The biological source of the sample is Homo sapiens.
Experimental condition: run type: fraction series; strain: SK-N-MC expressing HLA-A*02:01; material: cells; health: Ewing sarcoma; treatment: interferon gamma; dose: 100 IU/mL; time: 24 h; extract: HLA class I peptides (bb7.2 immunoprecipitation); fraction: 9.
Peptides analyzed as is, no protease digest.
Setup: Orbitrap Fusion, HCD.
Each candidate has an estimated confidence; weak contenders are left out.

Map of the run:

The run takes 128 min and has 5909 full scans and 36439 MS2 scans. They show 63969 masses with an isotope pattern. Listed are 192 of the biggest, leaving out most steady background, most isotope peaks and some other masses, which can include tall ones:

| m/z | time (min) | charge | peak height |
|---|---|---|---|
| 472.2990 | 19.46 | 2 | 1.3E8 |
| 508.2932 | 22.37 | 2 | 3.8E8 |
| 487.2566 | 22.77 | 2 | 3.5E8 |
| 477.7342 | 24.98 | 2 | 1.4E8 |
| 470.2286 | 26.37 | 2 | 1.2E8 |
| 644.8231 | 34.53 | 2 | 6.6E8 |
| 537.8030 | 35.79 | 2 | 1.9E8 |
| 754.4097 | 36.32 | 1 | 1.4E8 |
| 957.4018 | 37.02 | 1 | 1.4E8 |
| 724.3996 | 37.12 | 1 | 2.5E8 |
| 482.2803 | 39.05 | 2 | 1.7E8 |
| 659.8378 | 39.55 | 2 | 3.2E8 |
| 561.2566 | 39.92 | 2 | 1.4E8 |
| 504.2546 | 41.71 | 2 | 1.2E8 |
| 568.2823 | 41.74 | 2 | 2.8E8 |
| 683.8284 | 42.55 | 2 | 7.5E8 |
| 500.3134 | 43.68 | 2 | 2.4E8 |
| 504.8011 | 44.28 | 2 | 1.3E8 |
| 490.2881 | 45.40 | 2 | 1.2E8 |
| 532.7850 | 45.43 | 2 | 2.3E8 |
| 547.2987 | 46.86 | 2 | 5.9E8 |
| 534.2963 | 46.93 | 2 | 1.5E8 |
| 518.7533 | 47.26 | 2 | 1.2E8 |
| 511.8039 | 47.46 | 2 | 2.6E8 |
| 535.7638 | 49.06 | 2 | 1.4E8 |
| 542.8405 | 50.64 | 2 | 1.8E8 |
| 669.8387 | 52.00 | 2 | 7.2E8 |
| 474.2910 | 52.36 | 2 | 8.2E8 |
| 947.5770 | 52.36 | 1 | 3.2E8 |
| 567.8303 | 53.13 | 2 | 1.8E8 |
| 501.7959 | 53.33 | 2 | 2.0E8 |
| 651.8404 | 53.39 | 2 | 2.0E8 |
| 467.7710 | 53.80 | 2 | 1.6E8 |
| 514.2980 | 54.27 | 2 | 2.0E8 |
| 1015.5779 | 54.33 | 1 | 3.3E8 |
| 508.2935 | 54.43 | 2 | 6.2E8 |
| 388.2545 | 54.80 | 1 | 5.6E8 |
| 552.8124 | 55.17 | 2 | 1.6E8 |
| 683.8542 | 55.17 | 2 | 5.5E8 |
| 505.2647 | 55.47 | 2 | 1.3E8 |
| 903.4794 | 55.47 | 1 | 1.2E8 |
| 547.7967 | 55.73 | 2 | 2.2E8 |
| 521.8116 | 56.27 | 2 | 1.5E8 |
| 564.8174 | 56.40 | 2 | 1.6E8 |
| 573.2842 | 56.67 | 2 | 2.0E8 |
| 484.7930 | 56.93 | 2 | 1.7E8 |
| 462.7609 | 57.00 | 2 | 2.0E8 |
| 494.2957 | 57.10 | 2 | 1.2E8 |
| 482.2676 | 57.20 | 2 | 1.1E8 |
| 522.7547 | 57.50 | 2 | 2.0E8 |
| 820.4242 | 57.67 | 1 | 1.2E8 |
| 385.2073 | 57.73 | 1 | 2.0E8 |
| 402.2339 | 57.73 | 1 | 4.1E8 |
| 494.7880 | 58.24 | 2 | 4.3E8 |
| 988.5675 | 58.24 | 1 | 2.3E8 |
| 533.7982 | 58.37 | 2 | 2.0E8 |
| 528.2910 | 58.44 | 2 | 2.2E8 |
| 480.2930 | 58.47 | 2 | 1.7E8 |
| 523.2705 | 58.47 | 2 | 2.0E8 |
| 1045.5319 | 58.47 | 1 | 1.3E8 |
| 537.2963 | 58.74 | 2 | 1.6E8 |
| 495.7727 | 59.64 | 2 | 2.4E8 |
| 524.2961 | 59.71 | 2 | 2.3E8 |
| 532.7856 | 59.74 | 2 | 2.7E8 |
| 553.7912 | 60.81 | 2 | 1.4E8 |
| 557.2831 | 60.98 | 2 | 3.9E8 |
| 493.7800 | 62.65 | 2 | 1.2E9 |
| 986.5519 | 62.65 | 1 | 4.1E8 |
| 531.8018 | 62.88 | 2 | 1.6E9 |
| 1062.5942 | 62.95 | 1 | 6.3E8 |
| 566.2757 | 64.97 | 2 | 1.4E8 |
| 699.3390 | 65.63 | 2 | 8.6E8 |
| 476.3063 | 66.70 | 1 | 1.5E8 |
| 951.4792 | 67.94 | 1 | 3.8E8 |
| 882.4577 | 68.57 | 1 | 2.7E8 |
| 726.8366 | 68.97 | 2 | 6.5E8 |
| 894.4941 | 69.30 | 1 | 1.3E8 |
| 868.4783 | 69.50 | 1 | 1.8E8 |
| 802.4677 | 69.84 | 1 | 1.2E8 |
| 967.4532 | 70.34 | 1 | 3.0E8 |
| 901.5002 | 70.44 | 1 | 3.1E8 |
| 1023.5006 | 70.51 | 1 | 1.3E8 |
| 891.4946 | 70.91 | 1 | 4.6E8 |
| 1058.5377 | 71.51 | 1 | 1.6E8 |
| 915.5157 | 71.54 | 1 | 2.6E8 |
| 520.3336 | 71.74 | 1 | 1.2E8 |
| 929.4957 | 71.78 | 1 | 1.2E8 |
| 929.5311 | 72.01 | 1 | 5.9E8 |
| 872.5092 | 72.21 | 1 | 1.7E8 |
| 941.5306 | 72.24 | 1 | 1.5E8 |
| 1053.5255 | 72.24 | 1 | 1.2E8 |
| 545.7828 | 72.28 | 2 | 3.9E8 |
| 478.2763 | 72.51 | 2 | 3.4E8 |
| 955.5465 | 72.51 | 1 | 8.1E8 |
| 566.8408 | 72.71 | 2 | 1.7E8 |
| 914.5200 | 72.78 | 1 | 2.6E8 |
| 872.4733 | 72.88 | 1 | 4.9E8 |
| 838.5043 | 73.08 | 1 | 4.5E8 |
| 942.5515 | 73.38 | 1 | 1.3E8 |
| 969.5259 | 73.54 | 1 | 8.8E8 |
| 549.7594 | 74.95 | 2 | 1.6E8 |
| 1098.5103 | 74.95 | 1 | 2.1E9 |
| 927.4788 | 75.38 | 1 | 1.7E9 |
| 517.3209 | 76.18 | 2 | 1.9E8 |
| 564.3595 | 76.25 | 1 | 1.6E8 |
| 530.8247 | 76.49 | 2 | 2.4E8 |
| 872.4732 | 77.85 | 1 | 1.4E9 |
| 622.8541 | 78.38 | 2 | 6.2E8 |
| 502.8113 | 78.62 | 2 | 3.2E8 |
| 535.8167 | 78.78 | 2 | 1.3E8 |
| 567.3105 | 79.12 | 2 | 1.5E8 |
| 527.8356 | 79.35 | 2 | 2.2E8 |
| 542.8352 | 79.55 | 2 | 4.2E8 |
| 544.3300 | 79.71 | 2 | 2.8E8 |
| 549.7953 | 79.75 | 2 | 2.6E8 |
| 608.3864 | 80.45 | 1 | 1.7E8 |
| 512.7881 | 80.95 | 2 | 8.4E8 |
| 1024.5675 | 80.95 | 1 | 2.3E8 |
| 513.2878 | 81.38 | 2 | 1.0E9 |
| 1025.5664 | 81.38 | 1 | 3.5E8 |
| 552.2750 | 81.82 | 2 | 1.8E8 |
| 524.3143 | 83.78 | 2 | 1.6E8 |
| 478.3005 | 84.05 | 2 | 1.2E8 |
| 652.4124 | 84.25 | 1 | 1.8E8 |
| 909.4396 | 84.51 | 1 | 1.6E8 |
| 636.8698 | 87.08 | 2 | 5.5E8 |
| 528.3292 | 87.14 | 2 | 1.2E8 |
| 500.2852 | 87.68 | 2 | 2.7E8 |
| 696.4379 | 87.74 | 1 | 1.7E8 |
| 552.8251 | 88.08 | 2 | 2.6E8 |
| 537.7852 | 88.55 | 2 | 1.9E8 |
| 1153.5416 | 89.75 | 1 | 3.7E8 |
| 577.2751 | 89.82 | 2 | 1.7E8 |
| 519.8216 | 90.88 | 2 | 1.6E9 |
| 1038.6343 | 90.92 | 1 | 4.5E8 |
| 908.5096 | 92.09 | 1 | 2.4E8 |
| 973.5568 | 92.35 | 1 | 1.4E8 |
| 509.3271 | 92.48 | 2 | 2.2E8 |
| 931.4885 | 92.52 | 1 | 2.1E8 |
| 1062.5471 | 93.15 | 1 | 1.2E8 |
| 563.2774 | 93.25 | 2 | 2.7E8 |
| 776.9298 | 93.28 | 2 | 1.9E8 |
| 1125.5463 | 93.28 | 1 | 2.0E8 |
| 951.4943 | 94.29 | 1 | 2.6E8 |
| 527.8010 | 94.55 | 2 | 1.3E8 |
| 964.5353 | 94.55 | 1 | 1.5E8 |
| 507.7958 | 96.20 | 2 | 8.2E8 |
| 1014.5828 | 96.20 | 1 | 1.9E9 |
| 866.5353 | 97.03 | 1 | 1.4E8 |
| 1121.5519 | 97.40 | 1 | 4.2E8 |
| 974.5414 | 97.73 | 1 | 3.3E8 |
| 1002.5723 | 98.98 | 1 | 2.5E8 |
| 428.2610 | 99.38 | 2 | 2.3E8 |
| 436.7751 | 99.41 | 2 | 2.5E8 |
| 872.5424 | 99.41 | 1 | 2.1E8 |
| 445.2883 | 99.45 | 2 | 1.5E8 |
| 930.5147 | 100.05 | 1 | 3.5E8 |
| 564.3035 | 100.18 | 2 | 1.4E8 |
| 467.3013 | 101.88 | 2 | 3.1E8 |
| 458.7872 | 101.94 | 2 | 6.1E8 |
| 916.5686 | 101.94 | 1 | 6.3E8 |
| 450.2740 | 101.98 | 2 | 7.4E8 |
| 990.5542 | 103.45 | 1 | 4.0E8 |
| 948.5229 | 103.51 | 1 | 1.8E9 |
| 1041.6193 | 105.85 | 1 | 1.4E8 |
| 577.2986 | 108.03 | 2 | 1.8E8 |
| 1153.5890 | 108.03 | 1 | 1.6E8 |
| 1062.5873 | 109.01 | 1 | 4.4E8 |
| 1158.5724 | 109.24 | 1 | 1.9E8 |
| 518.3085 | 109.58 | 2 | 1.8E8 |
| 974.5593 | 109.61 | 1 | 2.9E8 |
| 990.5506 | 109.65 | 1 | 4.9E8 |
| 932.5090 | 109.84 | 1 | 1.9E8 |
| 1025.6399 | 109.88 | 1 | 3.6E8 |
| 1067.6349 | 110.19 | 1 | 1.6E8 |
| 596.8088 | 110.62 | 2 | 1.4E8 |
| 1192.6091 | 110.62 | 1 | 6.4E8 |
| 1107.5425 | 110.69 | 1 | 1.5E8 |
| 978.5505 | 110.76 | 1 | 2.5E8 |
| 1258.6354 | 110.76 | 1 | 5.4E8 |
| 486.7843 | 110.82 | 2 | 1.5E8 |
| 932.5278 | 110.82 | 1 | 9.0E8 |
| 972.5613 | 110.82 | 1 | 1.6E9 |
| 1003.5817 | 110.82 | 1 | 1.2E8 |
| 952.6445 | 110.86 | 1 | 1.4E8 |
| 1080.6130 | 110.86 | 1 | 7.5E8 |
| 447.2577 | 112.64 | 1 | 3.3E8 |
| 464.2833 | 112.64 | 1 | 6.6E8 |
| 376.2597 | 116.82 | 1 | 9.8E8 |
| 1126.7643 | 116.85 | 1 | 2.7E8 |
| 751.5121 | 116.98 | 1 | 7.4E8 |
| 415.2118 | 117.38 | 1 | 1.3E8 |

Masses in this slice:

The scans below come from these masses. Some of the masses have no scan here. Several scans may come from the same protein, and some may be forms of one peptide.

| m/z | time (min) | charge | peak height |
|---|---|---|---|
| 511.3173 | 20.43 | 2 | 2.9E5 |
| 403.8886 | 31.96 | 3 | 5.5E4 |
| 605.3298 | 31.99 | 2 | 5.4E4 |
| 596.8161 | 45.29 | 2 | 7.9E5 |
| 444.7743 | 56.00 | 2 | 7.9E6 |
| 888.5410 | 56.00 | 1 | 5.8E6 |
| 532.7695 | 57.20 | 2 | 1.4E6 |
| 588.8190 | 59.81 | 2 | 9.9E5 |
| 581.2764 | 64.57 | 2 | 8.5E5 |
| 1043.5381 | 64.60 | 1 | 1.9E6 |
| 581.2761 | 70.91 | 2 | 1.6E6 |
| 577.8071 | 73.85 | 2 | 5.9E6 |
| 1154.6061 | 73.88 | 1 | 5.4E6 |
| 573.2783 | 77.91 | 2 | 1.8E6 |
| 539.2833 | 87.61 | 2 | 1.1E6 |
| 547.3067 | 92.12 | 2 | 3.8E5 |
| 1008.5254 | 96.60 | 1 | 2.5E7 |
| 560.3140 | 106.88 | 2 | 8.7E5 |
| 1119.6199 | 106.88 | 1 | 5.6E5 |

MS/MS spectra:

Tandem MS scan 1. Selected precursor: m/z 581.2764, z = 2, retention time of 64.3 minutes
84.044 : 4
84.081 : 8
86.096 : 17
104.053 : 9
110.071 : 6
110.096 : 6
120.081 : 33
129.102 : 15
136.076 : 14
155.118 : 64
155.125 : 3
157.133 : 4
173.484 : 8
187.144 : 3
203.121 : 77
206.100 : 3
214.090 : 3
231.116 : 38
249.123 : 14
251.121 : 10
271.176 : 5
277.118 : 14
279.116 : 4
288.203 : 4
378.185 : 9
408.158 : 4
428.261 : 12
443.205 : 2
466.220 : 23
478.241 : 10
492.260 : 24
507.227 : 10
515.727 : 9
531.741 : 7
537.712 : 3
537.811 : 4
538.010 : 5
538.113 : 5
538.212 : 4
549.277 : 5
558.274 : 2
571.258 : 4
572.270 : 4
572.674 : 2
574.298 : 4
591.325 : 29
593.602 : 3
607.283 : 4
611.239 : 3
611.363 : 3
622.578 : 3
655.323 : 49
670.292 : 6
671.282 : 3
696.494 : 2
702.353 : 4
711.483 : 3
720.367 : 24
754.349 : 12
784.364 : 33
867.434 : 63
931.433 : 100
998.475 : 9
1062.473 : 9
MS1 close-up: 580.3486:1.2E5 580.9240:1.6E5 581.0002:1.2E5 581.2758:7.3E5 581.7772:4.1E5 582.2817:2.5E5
ID: VMFEYGM[Oxidation]RL 99%
Fragment assignments:
288.203: y2
492.260: y4
655.323: y5
784.364: y6
931.433: y7
466.220: y7^2
1062.473: y8
531.741: y8^2
231.116: b2
378.185: b3
507.227: b4
670.292: b5
515.727: b8^2
271.176: y2-17
428.261: y4-64
591.325: y5-64
720.367: y6-64
867.434: y7-64
998.475: y8-64
203.121: a2
549.277: precursor-64^2
572.270: precursor-18^2
249.123: int FE-28
251.121: int MF-28
277.118: int FE
279.116: int MF
408.158: int MFE
84.044: imm(E-18)
86.096: imm(L/I)
104.053: imm(M)
120.081: imm(F)
136.076: imm(Y)

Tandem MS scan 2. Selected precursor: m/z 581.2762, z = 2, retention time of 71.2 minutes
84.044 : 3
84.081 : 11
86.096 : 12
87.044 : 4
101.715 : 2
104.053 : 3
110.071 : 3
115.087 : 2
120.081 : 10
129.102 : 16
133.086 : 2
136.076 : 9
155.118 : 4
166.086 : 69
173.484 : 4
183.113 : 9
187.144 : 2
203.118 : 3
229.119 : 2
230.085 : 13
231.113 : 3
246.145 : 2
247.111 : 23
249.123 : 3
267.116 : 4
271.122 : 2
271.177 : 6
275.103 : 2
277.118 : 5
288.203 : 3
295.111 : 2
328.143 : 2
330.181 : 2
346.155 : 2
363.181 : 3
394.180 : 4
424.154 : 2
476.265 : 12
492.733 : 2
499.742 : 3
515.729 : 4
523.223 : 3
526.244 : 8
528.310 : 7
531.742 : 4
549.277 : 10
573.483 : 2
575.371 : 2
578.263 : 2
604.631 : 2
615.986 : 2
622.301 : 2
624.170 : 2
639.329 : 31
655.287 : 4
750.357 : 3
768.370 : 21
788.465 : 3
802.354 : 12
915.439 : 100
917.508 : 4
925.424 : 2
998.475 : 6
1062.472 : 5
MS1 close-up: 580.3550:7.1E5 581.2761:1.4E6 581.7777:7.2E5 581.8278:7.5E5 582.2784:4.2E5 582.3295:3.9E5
Same precursor as scan 1, but 7 min later. A modification may sit on another residue here, which would move the fragments between the two sites. Shared peaks include that scan's b8^2, y2, y8 and y8^2.
ID: VM[Oxidation]FEYGMRL 99%
Fragment assignments:
288.203: y2
476.265: y4
639.329: y5
768.370: y6
915.439: y7
1062.472: y8
531.742: y8^2
247.111: b2
394.180: b3
523.223: b4
515.729: b8^2
271.177: y2-17
622.301: y5-17
750.357: y6-18
998.475: y8-64
499.742: y8-64^2
183.113: b2-64
330.181: b3-64
549.277: precursor-64^2
249.123: int FE-28
267.116: int M[Oxidation]F-28
277.118: int FE
295.111: int M[Oxidation]F
424.154: int M[Oxidation]FE
84.044: imm(E-18)
86.096: imm(L/I)
104.053: imm(M)
120.081: imm(F)
136.076: imm(Y)

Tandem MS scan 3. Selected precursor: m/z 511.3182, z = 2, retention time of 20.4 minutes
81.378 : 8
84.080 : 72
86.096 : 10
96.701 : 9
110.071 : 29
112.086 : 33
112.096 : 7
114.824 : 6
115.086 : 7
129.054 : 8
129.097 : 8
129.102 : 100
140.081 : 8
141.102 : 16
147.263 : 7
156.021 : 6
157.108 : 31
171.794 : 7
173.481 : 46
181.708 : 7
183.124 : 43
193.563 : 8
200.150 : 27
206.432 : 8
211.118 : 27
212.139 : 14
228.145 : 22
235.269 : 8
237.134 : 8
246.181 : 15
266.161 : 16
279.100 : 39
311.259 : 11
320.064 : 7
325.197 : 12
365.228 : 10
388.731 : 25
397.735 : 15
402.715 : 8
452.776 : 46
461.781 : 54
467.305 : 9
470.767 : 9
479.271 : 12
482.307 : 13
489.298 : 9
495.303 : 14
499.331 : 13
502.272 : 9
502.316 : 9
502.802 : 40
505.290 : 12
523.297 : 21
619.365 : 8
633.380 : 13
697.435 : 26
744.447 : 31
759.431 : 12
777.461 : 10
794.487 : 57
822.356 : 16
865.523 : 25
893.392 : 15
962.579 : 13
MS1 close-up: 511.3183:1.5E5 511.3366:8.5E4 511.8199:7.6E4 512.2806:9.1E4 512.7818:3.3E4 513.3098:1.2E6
ID: RAPPTPRKV 99%
Fragment assignments:
246.181: y2
499.331: y4
697.435: y6
794.487: y7
865.523: y8
228.145: b2
325.197: b3
523.297: b5
388.731: b7^2
452.776: b8^2
482.307: y4-17
777.461: y7-17
211.118: b2-17
505.290: b5-18
759.431: b7-17
200.150: a2
495.303: a5
502.802: precursor-17^2
84.080: imm(K-17)
112.086: imm(R-17)

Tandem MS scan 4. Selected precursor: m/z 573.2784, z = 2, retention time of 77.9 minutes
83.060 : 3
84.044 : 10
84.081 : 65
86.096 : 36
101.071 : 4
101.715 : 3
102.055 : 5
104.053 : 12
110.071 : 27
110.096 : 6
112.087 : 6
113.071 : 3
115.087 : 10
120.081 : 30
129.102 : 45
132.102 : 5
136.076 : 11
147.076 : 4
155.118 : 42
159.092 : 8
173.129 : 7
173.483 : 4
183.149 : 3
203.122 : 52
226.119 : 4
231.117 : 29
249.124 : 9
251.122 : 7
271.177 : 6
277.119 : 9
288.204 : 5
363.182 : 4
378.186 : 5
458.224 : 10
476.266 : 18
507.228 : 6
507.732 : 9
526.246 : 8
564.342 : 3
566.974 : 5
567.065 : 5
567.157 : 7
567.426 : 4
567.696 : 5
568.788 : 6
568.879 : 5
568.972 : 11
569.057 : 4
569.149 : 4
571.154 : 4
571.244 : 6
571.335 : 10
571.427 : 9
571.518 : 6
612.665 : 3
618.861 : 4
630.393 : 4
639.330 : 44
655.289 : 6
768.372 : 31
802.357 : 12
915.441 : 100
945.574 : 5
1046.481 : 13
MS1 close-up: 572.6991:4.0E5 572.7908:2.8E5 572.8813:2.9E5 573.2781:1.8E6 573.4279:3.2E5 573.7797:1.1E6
Relative to scan 2, the neutral mass is about 16.00 Da lighter. Shared peaks include scan 2's y2, y4, y5, y6 and y7. Moved by the same mass, divided by the ion's charge: that scan's b2 to 231.117, b3 to 378.186, b4 to 507.228, b8^2 to 507.732, y8 to 1046.481.
ID: VMFEYGMRL 99%
Fragment assignments:
132.102: y1
288.204: y2
476.266: y4
639.330: y5
768.372: y6
915.441: y7
458.224: y7^2
1046.481: y8
231.117: b2
378.186: b3
507.228: b4
507.732: b8^2
271.177: y2-17
203.122: a2
249.124: int FE-28
277.119: int FE
84.044: imm(E-18)
86.096: imm(L/I)
102.055: imm(E)
104.053: imm(M)
112.087: imm(R-17)
120.081: imm(F)
136.076: imm(Y)

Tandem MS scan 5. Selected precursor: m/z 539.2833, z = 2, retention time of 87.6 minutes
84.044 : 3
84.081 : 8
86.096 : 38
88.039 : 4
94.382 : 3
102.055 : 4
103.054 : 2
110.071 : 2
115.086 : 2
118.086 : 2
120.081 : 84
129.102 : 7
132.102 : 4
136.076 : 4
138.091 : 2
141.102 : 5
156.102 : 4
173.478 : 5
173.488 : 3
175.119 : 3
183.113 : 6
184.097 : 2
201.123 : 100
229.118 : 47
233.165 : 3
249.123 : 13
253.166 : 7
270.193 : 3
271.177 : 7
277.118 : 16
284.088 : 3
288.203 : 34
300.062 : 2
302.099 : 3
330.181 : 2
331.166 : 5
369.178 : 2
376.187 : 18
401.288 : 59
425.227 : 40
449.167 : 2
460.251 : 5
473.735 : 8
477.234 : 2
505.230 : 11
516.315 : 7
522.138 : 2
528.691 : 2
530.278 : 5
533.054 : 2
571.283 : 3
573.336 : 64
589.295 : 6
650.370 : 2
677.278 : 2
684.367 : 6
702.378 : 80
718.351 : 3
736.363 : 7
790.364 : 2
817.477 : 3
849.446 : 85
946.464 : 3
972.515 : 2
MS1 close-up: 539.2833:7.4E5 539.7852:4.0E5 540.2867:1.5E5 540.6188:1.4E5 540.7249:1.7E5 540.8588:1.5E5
ID: DLFEGDIRL 99%
Fragment assignments:
132.102: y1
288.203: y2
401.288: y3
516.315: y4
573.336: y5
702.378: y6
849.446: y7
425.227: y7^2
229.118: b2
376.187: b3
505.230: b4
677.278: b6
790.364: b7
946.464: b8
473.735: b8^2
270.193: y2-18
271.177: y2-17
684.367: y6-18
88.039: a1
201.123: a2
477.234: a4
530.278: precursor-18^2
249.123: int FE-28
277.118: int FE
284.088: int EGD-18
302.099: int EGD
449.167: int FEGD
84.044: imm(E-18)
86.096: imm(L/I)
102.055: imm(E)
120.081: imm(F)

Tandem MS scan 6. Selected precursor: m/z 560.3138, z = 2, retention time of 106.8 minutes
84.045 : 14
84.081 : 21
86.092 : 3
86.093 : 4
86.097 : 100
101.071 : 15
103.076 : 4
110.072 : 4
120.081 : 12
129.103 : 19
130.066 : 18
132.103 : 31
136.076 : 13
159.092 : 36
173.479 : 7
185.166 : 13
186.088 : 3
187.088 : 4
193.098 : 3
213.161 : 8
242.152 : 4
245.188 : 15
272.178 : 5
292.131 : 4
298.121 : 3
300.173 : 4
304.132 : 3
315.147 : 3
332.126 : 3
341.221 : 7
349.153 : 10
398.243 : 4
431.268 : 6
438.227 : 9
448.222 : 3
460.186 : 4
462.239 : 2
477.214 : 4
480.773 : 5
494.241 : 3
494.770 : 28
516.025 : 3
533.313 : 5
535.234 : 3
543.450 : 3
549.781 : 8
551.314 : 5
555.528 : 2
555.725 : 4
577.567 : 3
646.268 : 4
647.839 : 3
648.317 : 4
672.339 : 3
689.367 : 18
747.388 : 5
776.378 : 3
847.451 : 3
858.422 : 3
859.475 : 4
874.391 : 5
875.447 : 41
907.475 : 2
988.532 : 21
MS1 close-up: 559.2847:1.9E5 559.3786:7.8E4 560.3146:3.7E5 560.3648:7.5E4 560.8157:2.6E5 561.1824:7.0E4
ID: VLQGYQWLL 99%
Fragment assignments:
132.103: y1
245.188: y2
431.268: y3
907.475: y7
213.161: b2
341.221: b3
398.243: b4
689.367: b6
875.447: b7
988.532: b8
672.339: b6-17
858.422: b7-17
185.166: a2
847.451: a7
551.314: precursor-18^2
186.088: int QG
242.152: int LQ
272.178: int WL-28
292.131: int YQ
300.173: int WL
315.147: int QW
349.153: int QGY
462.239: int LQGY
477.214: int QGYQ
535.234: int GYQW
84.045: imm(Q-17)
86.097: imm(L/I)
101.071: imm(Q)
136.076: imm(Y)
159.092: imm(W)

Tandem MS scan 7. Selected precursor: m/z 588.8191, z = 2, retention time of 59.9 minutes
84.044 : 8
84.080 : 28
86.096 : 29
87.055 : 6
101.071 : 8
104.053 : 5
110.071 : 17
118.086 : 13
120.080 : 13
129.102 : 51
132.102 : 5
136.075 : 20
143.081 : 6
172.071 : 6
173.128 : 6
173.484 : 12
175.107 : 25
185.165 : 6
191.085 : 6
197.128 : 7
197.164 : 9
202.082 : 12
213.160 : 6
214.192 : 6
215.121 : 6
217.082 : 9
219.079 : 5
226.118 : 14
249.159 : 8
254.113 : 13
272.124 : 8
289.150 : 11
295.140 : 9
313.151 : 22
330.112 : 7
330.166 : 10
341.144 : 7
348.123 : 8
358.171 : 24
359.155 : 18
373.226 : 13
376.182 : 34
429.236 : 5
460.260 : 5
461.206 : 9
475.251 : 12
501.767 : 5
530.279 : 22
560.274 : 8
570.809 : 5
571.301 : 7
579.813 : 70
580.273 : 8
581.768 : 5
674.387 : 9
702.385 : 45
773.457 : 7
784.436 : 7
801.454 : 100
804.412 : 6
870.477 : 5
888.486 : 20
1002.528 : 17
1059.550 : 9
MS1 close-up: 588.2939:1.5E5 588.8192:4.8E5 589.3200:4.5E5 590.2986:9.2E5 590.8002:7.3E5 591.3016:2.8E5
ID: KLMSELVSNGV 50% or KIMSELVSNGV 50%
The I/L forms fit the peaks equally well.
Fragment assignments for the first candidate:
118.086: y1
175.107: y2
289.150: y3
376.182: y4
475.251: y5
804.412: y8
373.226: b3
460.260: b4
702.385: b6
801.454: b7
888.486: b8
1002.528: b9
501.767: b9^2
1059.550: b10
530.279: b10^2
272.124: y3-17
358.171: y4-18
359.155: y4-17
870.477: b8-18
214.192: a2
674.387: a6
773.457: a7
579.813: precursor-18^2
172.071: int NG
185.165: int LV-28
191.085: int MS-28
202.082: int SN
213.160: int LV
217.082: int SE
219.079: int MS
330.112: int MSE-18
330.166: int SEL
348.123: int MSE
429.236: int SELV
461.206: int LMSE
84.044: imm(E-18)
84.080: imm(K-17)
86.096: imm(L/I)
87.055: imm(N)
104.053: imm(M)

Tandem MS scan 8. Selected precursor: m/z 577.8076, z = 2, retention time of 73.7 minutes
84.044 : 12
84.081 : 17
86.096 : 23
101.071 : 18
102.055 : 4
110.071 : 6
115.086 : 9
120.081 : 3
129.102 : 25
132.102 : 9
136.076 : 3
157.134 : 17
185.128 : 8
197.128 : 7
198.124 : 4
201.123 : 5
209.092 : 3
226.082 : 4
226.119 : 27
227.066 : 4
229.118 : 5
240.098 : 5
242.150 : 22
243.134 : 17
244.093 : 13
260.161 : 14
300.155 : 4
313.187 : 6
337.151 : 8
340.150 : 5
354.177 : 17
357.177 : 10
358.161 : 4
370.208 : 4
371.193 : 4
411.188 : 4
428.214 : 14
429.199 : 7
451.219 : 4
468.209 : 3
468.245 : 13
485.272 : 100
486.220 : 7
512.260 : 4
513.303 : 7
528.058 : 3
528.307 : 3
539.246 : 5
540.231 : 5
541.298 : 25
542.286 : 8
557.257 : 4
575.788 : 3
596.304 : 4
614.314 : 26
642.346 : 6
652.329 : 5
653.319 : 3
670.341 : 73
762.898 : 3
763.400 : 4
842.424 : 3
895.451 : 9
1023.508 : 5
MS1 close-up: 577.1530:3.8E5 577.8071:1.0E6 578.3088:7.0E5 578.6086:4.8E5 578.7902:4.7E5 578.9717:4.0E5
ID: ALQDLEPQQL 99%
Fragment assignments:
132.102: y1
260.161: y2
485.272: y4
614.314: y5
842.424: y7
185.128: b2
313.187: b3
428.214: b4
541.298: b5
670.341: b6
895.451: b8
1023.508: b9
242.150: y2-18
243.134: y2-17
370.208: y3-18
371.193: y3-17
468.245: y4-17
596.304: y5-18
411.188: b4-17
652.329: b6-18
653.319: b6-17
157.134: a2
513.303: a5
642.346: a6
198.124: int PQ-28
201.123: int DL-28
226.119: int PQ
229.118: int DL
244.093: int QD
340.150: int DLE-18
354.177: int PQQ
357.177: int LQD
358.161: int DLE
486.220: int QDLE
84.044: imm(E-18)
86.096: imm(L/I)
101.071: imm(Q)
102.055: imm(E)

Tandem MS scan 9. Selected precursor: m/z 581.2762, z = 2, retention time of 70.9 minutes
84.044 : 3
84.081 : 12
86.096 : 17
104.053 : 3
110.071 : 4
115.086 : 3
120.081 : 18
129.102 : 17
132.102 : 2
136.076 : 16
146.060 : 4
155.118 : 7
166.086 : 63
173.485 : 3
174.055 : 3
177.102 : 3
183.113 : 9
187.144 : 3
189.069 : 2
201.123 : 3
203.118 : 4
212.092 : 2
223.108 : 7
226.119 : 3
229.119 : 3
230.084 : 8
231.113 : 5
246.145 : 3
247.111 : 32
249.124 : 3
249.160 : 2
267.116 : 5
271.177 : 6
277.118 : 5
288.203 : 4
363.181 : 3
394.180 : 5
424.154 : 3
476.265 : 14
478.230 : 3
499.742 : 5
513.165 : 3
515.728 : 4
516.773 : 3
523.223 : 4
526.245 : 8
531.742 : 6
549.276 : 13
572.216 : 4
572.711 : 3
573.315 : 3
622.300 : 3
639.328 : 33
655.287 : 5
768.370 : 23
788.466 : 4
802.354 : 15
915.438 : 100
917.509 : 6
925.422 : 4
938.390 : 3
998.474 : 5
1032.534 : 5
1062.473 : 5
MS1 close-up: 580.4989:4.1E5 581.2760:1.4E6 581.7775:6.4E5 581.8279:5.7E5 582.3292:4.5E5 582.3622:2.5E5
The same precursor as scan 2 and at about the same time. The peaks in common include that scan's b8^2, y2, y4, y5, y6, y7, y8 and y8^2.
ID: VM[Oxidation]FEYGMRL 99%
Fragment assignments:
132.102: y1
288.203: y2
476.265: y4
639.328: y5
768.370: y6
915.438: y7
1062.473: y8
531.742: y8^2
247.111: b2
394.180: b3
523.223: b4
515.728: b8^2
271.177: y2-17
622.300: y5-17
998.474: y8-64
499.742: y8-64^2
183.113: b2-64
549.276: precursor-64^2
189.069: int GM
249.124: int FE-28
277.118: int FE
424.154: int M[Oxidation]FE
84.044: imm(E-18)
86.096: imm(L/I)
104.053: imm(M)
120.081: imm(F)
136.076: imm(Y)

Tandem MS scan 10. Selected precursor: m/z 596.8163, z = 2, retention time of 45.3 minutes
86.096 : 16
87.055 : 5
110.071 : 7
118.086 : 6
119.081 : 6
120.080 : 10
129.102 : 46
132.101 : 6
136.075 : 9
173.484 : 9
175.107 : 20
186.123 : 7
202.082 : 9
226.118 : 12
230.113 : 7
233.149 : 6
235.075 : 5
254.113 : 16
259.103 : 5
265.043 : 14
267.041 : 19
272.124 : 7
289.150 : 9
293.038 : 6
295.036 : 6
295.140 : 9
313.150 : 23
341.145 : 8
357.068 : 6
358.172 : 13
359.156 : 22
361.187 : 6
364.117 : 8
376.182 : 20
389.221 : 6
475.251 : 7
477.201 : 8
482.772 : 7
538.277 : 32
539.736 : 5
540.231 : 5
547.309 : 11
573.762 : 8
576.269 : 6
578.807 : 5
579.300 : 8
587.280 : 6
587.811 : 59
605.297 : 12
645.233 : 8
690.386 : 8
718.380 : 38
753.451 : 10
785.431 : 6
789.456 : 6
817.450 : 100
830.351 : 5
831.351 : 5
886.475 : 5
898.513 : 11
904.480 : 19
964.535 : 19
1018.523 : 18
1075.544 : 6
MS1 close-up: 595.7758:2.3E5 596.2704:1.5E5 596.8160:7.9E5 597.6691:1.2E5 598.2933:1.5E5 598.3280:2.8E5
ID: KLM[Oxidation]SELVSNGV 50% or KIM[Oxidation]SELVSNGV 50%
The I/L forms fit the peaks equally well.
Fragment assignments for the first candidate:
118.086: y1
175.107: y2
289.150: y3
376.182: y4
475.251: y5
389.221: b3
605.297: b5
718.380: b6
817.450: b7
904.480: b8
1018.523: b9
1075.544: b10
538.277: b10^2
272.124: y3-17
358.172: y4-18
359.156: y4-17
587.280: b5-18
753.451: b7-64
886.475: b8-18
690.386: a6
789.456: a7
587.811: precursor-18^2
202.082: int SN
235.075: int M[Oxidation]S
259.103: int SNG
364.117: int M[Oxidation]SE
477.201: int LM[Oxidation]SE
86.096: imm(L/I)
87.055: imm(N)

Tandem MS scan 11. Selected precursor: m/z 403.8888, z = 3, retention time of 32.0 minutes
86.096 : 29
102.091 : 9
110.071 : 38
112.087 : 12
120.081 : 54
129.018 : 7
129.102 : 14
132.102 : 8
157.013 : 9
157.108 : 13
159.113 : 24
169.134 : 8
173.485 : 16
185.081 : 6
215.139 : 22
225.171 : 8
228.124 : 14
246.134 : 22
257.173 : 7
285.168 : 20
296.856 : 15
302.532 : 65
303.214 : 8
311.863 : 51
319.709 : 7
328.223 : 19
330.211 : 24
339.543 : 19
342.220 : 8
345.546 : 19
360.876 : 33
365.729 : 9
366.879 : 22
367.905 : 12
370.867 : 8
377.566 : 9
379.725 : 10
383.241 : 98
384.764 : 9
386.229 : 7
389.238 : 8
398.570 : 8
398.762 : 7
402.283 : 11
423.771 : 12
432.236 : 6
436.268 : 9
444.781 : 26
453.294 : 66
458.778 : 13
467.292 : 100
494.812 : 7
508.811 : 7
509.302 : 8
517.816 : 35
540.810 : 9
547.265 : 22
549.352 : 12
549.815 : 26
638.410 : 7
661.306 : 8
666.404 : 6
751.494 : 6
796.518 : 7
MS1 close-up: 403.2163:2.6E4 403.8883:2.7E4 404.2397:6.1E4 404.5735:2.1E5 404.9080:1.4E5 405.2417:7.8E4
ID: RQFDNFKRV 90%
Fragment assignments:
402.283: y3
549.352: y4
285.168: b2
432.236: b3
547.265: b4
661.306: b5
257.173: a2
112.087: imm(R-17)
120.081: imm(F)

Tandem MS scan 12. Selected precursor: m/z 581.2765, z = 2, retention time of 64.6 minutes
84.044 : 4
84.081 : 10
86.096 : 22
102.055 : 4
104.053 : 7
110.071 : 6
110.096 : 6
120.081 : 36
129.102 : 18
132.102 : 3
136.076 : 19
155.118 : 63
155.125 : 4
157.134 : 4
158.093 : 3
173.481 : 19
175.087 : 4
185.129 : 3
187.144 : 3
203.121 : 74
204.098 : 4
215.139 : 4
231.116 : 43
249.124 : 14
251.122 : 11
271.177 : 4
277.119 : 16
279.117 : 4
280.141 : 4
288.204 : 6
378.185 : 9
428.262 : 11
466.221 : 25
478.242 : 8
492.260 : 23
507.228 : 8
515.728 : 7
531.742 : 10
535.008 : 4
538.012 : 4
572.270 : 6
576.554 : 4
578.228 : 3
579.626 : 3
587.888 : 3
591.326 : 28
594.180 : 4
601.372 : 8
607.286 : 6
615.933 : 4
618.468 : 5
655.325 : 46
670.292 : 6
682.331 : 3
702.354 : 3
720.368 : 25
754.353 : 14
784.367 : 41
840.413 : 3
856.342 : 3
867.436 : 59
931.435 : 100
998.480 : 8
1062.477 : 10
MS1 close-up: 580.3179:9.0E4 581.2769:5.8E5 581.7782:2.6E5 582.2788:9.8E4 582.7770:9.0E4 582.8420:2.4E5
The same precursor as scan 1 and at about the same time. The peaks in common include that scan's y2, y4, y5, y6, y7, y7^2, y8 and y8^2.
ID: VMFEYGM[Oxidation]RL 99%
Fragment assignments:
132.102: y1
288.204: y2
492.260: y4
655.325: y5
784.367: y6
931.435: y7
466.221: y7^2
1062.477: y8
531.742: y8^2
231.116: b2
378.185: b3
507.228: b4
670.292: b5
515.728: b8^2
271.177: y2-17
428.262: y4-64
591.326: y5-64
720.368: y6-64
867.436: y7-64
998.480: y8-64
856.342: b7-18
203.121: a2
572.270: precursor-18^2
249.124: int FE-28
251.122: int MF-28
277.119: int FE
279.117: int MF
84.044: imm(E-18)
86.096: imm(L/I)
102.055: imm(E)
104.053: imm(M)
120.081: imm(F)
136.076: imm(Y)

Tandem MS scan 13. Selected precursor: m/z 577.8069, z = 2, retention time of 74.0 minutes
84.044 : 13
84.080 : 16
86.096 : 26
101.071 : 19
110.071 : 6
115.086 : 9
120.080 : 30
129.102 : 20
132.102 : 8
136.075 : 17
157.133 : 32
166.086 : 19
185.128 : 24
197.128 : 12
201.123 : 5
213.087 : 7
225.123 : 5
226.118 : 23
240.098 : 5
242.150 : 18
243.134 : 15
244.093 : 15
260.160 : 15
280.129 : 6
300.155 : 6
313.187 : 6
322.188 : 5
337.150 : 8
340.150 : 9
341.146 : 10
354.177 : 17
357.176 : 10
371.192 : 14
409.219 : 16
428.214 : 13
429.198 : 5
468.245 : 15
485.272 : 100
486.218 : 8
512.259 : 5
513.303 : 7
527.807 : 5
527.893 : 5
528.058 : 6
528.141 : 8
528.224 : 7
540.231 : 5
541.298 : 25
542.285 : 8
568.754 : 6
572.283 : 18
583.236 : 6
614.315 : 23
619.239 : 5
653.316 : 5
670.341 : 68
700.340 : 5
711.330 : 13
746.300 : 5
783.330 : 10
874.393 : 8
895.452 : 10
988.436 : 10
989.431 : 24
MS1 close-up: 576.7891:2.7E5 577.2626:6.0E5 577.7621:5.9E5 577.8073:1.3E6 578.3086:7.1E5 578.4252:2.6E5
Same precursor as scan 8 and at about the same time. The peaks in common include scan 8's b4, b5, b6, b8, y1, y2, y4 and y5.
ID: ALQDLEPQQL 99%
Fragment assignments:
132.102: y1
260.160: y2
485.272: y4
614.315: y5
185.128: b2
313.187: b3
428.214: b4
541.298: b5
670.341: b6
895.452: b8
242.150: y2-18
243.134: y2-17
371.192: y3-17
468.245: y4-17
653.316: b6-17
157.133: a2
513.303: a5
226.118: int PQ
244.093: int QD
354.177: int PQQ
357.176: int LQD
486.218: int QDLE
84.044: imm(E-18)
86.096: imm(L/I)
101.071: imm(Q)
Apparently also in the isolation window: ALADPDQYNF, 2+, precursor 577.26. Ions: y1 166.086, y2 280.129, b7 711.330, y6 783.330, b8 874.393, b9 988.436

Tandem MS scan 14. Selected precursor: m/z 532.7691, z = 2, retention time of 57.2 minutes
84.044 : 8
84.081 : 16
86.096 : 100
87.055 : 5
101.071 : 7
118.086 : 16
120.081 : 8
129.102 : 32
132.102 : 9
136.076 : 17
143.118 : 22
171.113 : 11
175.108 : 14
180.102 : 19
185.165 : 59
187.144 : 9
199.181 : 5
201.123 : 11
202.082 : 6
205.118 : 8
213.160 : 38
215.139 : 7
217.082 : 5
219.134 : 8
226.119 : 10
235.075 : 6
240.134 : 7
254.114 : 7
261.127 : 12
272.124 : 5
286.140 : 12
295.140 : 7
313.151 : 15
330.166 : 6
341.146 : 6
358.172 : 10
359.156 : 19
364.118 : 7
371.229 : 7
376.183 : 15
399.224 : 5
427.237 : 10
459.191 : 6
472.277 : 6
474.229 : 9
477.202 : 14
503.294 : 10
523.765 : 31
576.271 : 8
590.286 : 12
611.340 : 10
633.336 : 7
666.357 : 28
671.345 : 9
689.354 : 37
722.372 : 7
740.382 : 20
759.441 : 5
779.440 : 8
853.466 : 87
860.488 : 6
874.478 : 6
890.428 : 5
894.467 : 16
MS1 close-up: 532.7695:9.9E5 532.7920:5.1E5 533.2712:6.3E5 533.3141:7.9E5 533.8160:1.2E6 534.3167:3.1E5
ID: LM[Oxidation]SELVSNGV 50% or IM[Oxidation]SELVSNGV 50%
The I/L forms fit the peaks equally well.
Fragment assignments for the first candidate:
118.086: y1
175.108: y2
376.183: y4
261.127: b2
477.202: b4
590.286: b5
689.354: b6
890.428: b8
272.124: y3-17
358.172: y4-18
359.156: y4-17
459.191: b4-18
671.345: b6-18
523.765: precursor-18^2
330.166: int SEL
364.118: int M[Oxidation]SE
84.044: imm(E-18)
86.096: imm(L/I)
87.055: imm(N)
Apparently also in the isolation window: GLDIYQTRV, 2+, precursor 532.79. Ions: b2 171.113, b3 286.140, b4 399.224, y4 503.294, y5 666.357, y6 779.440, y7 894.467

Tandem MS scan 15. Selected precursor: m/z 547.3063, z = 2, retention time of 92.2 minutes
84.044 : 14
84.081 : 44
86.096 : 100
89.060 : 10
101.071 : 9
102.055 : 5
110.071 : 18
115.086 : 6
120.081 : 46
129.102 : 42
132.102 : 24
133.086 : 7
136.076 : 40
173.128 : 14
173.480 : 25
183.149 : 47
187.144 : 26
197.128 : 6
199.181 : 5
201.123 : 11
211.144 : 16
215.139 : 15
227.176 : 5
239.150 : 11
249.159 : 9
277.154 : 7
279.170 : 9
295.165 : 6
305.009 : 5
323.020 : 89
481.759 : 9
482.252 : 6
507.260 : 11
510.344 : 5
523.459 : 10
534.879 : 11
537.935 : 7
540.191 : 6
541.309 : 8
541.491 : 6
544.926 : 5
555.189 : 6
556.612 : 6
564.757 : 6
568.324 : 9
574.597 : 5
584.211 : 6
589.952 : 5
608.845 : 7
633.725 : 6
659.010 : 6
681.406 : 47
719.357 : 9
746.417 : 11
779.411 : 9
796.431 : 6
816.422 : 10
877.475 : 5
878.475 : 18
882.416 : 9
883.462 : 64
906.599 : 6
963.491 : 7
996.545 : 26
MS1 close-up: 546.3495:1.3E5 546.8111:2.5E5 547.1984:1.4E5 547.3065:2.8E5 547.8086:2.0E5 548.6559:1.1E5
ID: PLSDVRFFL 99%
Fragment assignments:
132.102: y1
279.170: y2
681.406: y5
796.431: y6
883.462: y7
996.545: y8
211.144: b2
481.759: b8^2
779.411: y6-17
183.149: a2
86.096: imm(L/I)
120.081: imm(F)

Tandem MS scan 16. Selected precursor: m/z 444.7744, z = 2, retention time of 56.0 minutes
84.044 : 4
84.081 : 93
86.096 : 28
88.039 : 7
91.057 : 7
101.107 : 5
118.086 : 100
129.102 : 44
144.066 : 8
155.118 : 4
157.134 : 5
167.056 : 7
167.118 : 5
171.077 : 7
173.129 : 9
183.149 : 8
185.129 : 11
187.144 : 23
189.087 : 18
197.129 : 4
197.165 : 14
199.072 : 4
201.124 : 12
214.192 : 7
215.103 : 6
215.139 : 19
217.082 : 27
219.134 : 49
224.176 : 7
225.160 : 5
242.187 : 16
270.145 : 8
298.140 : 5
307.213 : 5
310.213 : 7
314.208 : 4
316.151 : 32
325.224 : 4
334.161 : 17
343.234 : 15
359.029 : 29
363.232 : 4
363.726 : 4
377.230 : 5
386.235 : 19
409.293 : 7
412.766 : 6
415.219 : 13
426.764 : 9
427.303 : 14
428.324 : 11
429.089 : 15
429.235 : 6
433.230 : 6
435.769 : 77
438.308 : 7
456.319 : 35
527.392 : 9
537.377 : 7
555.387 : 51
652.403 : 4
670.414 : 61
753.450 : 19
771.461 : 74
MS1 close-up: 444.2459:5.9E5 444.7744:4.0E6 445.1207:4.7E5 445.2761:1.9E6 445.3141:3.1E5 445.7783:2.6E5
ID: KLTIVDTV 99%
Fragment assignments:
118.086: y1
219.134: y2
334.161: y3
433.230: y4
242.187: b2
343.234: b3
456.319: b4
555.387: b5
670.414: b6
771.461: b7
386.235: b7^2
201.124: y2-18
316.151: y3-18
415.219: y4-18
224.176: b2-18
225.160: b2-17
325.224: b3-18
438.308: b4-18
537.377: b5-18
652.403: b6-18
753.450: b7-18
377.230: b7-18^2
101.107: a1
214.192: a2
428.324: a4
527.392: a5
435.769: precursor-18^2
187.144: int LT-28
189.087: int DT-28
197.129: int LT-18
199.072: int DT-18
215.103: int VD
215.139: int LT
217.082: int DT
314.208: int TIV
429.235: int TIVD
84.081: imm(K-17)
86.096: imm(L/I)
88.039: imm(D)

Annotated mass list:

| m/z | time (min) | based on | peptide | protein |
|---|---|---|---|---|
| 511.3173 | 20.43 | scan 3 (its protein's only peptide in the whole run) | RAPPTPRKV | PHF10 (rests on one peptide) |
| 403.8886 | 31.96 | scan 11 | RQFDNFKRV | FIBP |
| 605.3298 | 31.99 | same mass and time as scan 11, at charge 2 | RQFDNFKRV | FIBP |
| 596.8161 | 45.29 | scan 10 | KLM[Oxidation]SELVSNGV (I or L uncertain) | SEPTIN11 (or a close relative) |
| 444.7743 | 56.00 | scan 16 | KLTIVDTV | SEPTIN11 |
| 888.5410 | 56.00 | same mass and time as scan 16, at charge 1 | KLTIVDTV | SEPTIN11 |
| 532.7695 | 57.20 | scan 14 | LM[Oxidation]SELVSNGV (I or L uncertain) | SEPTIN11 (or a close relative) |
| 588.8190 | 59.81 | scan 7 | KLMSELVSNGV (I or L uncertain) | SEPTIN11 (or a close relative) |
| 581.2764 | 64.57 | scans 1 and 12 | VMFEYGM[Oxidation]RL | NUP160 |
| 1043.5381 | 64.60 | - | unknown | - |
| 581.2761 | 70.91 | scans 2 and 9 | VM[Oxidation]FEYGMRL | NUP160 |
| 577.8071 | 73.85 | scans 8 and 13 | ALQDLEPQQL | INTS1 |
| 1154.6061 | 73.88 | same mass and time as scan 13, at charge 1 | ALQDLEPQQL | INTS1 |
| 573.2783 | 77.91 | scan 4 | VMFEYGMRL | NUP160 |
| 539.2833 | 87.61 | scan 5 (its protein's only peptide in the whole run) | DLFEGDIRL | MEP1B (rests on one peptide) |
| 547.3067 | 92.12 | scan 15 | PLSDVRFFL | FIBP |
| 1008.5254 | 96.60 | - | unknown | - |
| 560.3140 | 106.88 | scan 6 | VLQGYQWLL | INTS1 |
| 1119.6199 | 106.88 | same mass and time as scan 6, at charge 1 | VLQGYQWLL | INTS1 |

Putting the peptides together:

- Scans 6, 8 and 13: 2 peptides of Integrator complex subunit 1 (INTS1, Q8N201). These scans cover residues 1022-1030 and 1235-1244 of its 2190 residues.
- Scans 7, 10, 14 and 16: 3 peptides of Septin-11 (SEPTIN11, Q9NVA2). These scans cover residues 95-102 and 199-209 of its 429 residues. 2 of the peptides could also come from a close relative.
- Scans 11 and 15: 2 peptides of Acidic fibroblast growth factor intracellular-binding protein (FIBP, O43427). These scans cover residues 136-144 and 320-328 of its 364 residues.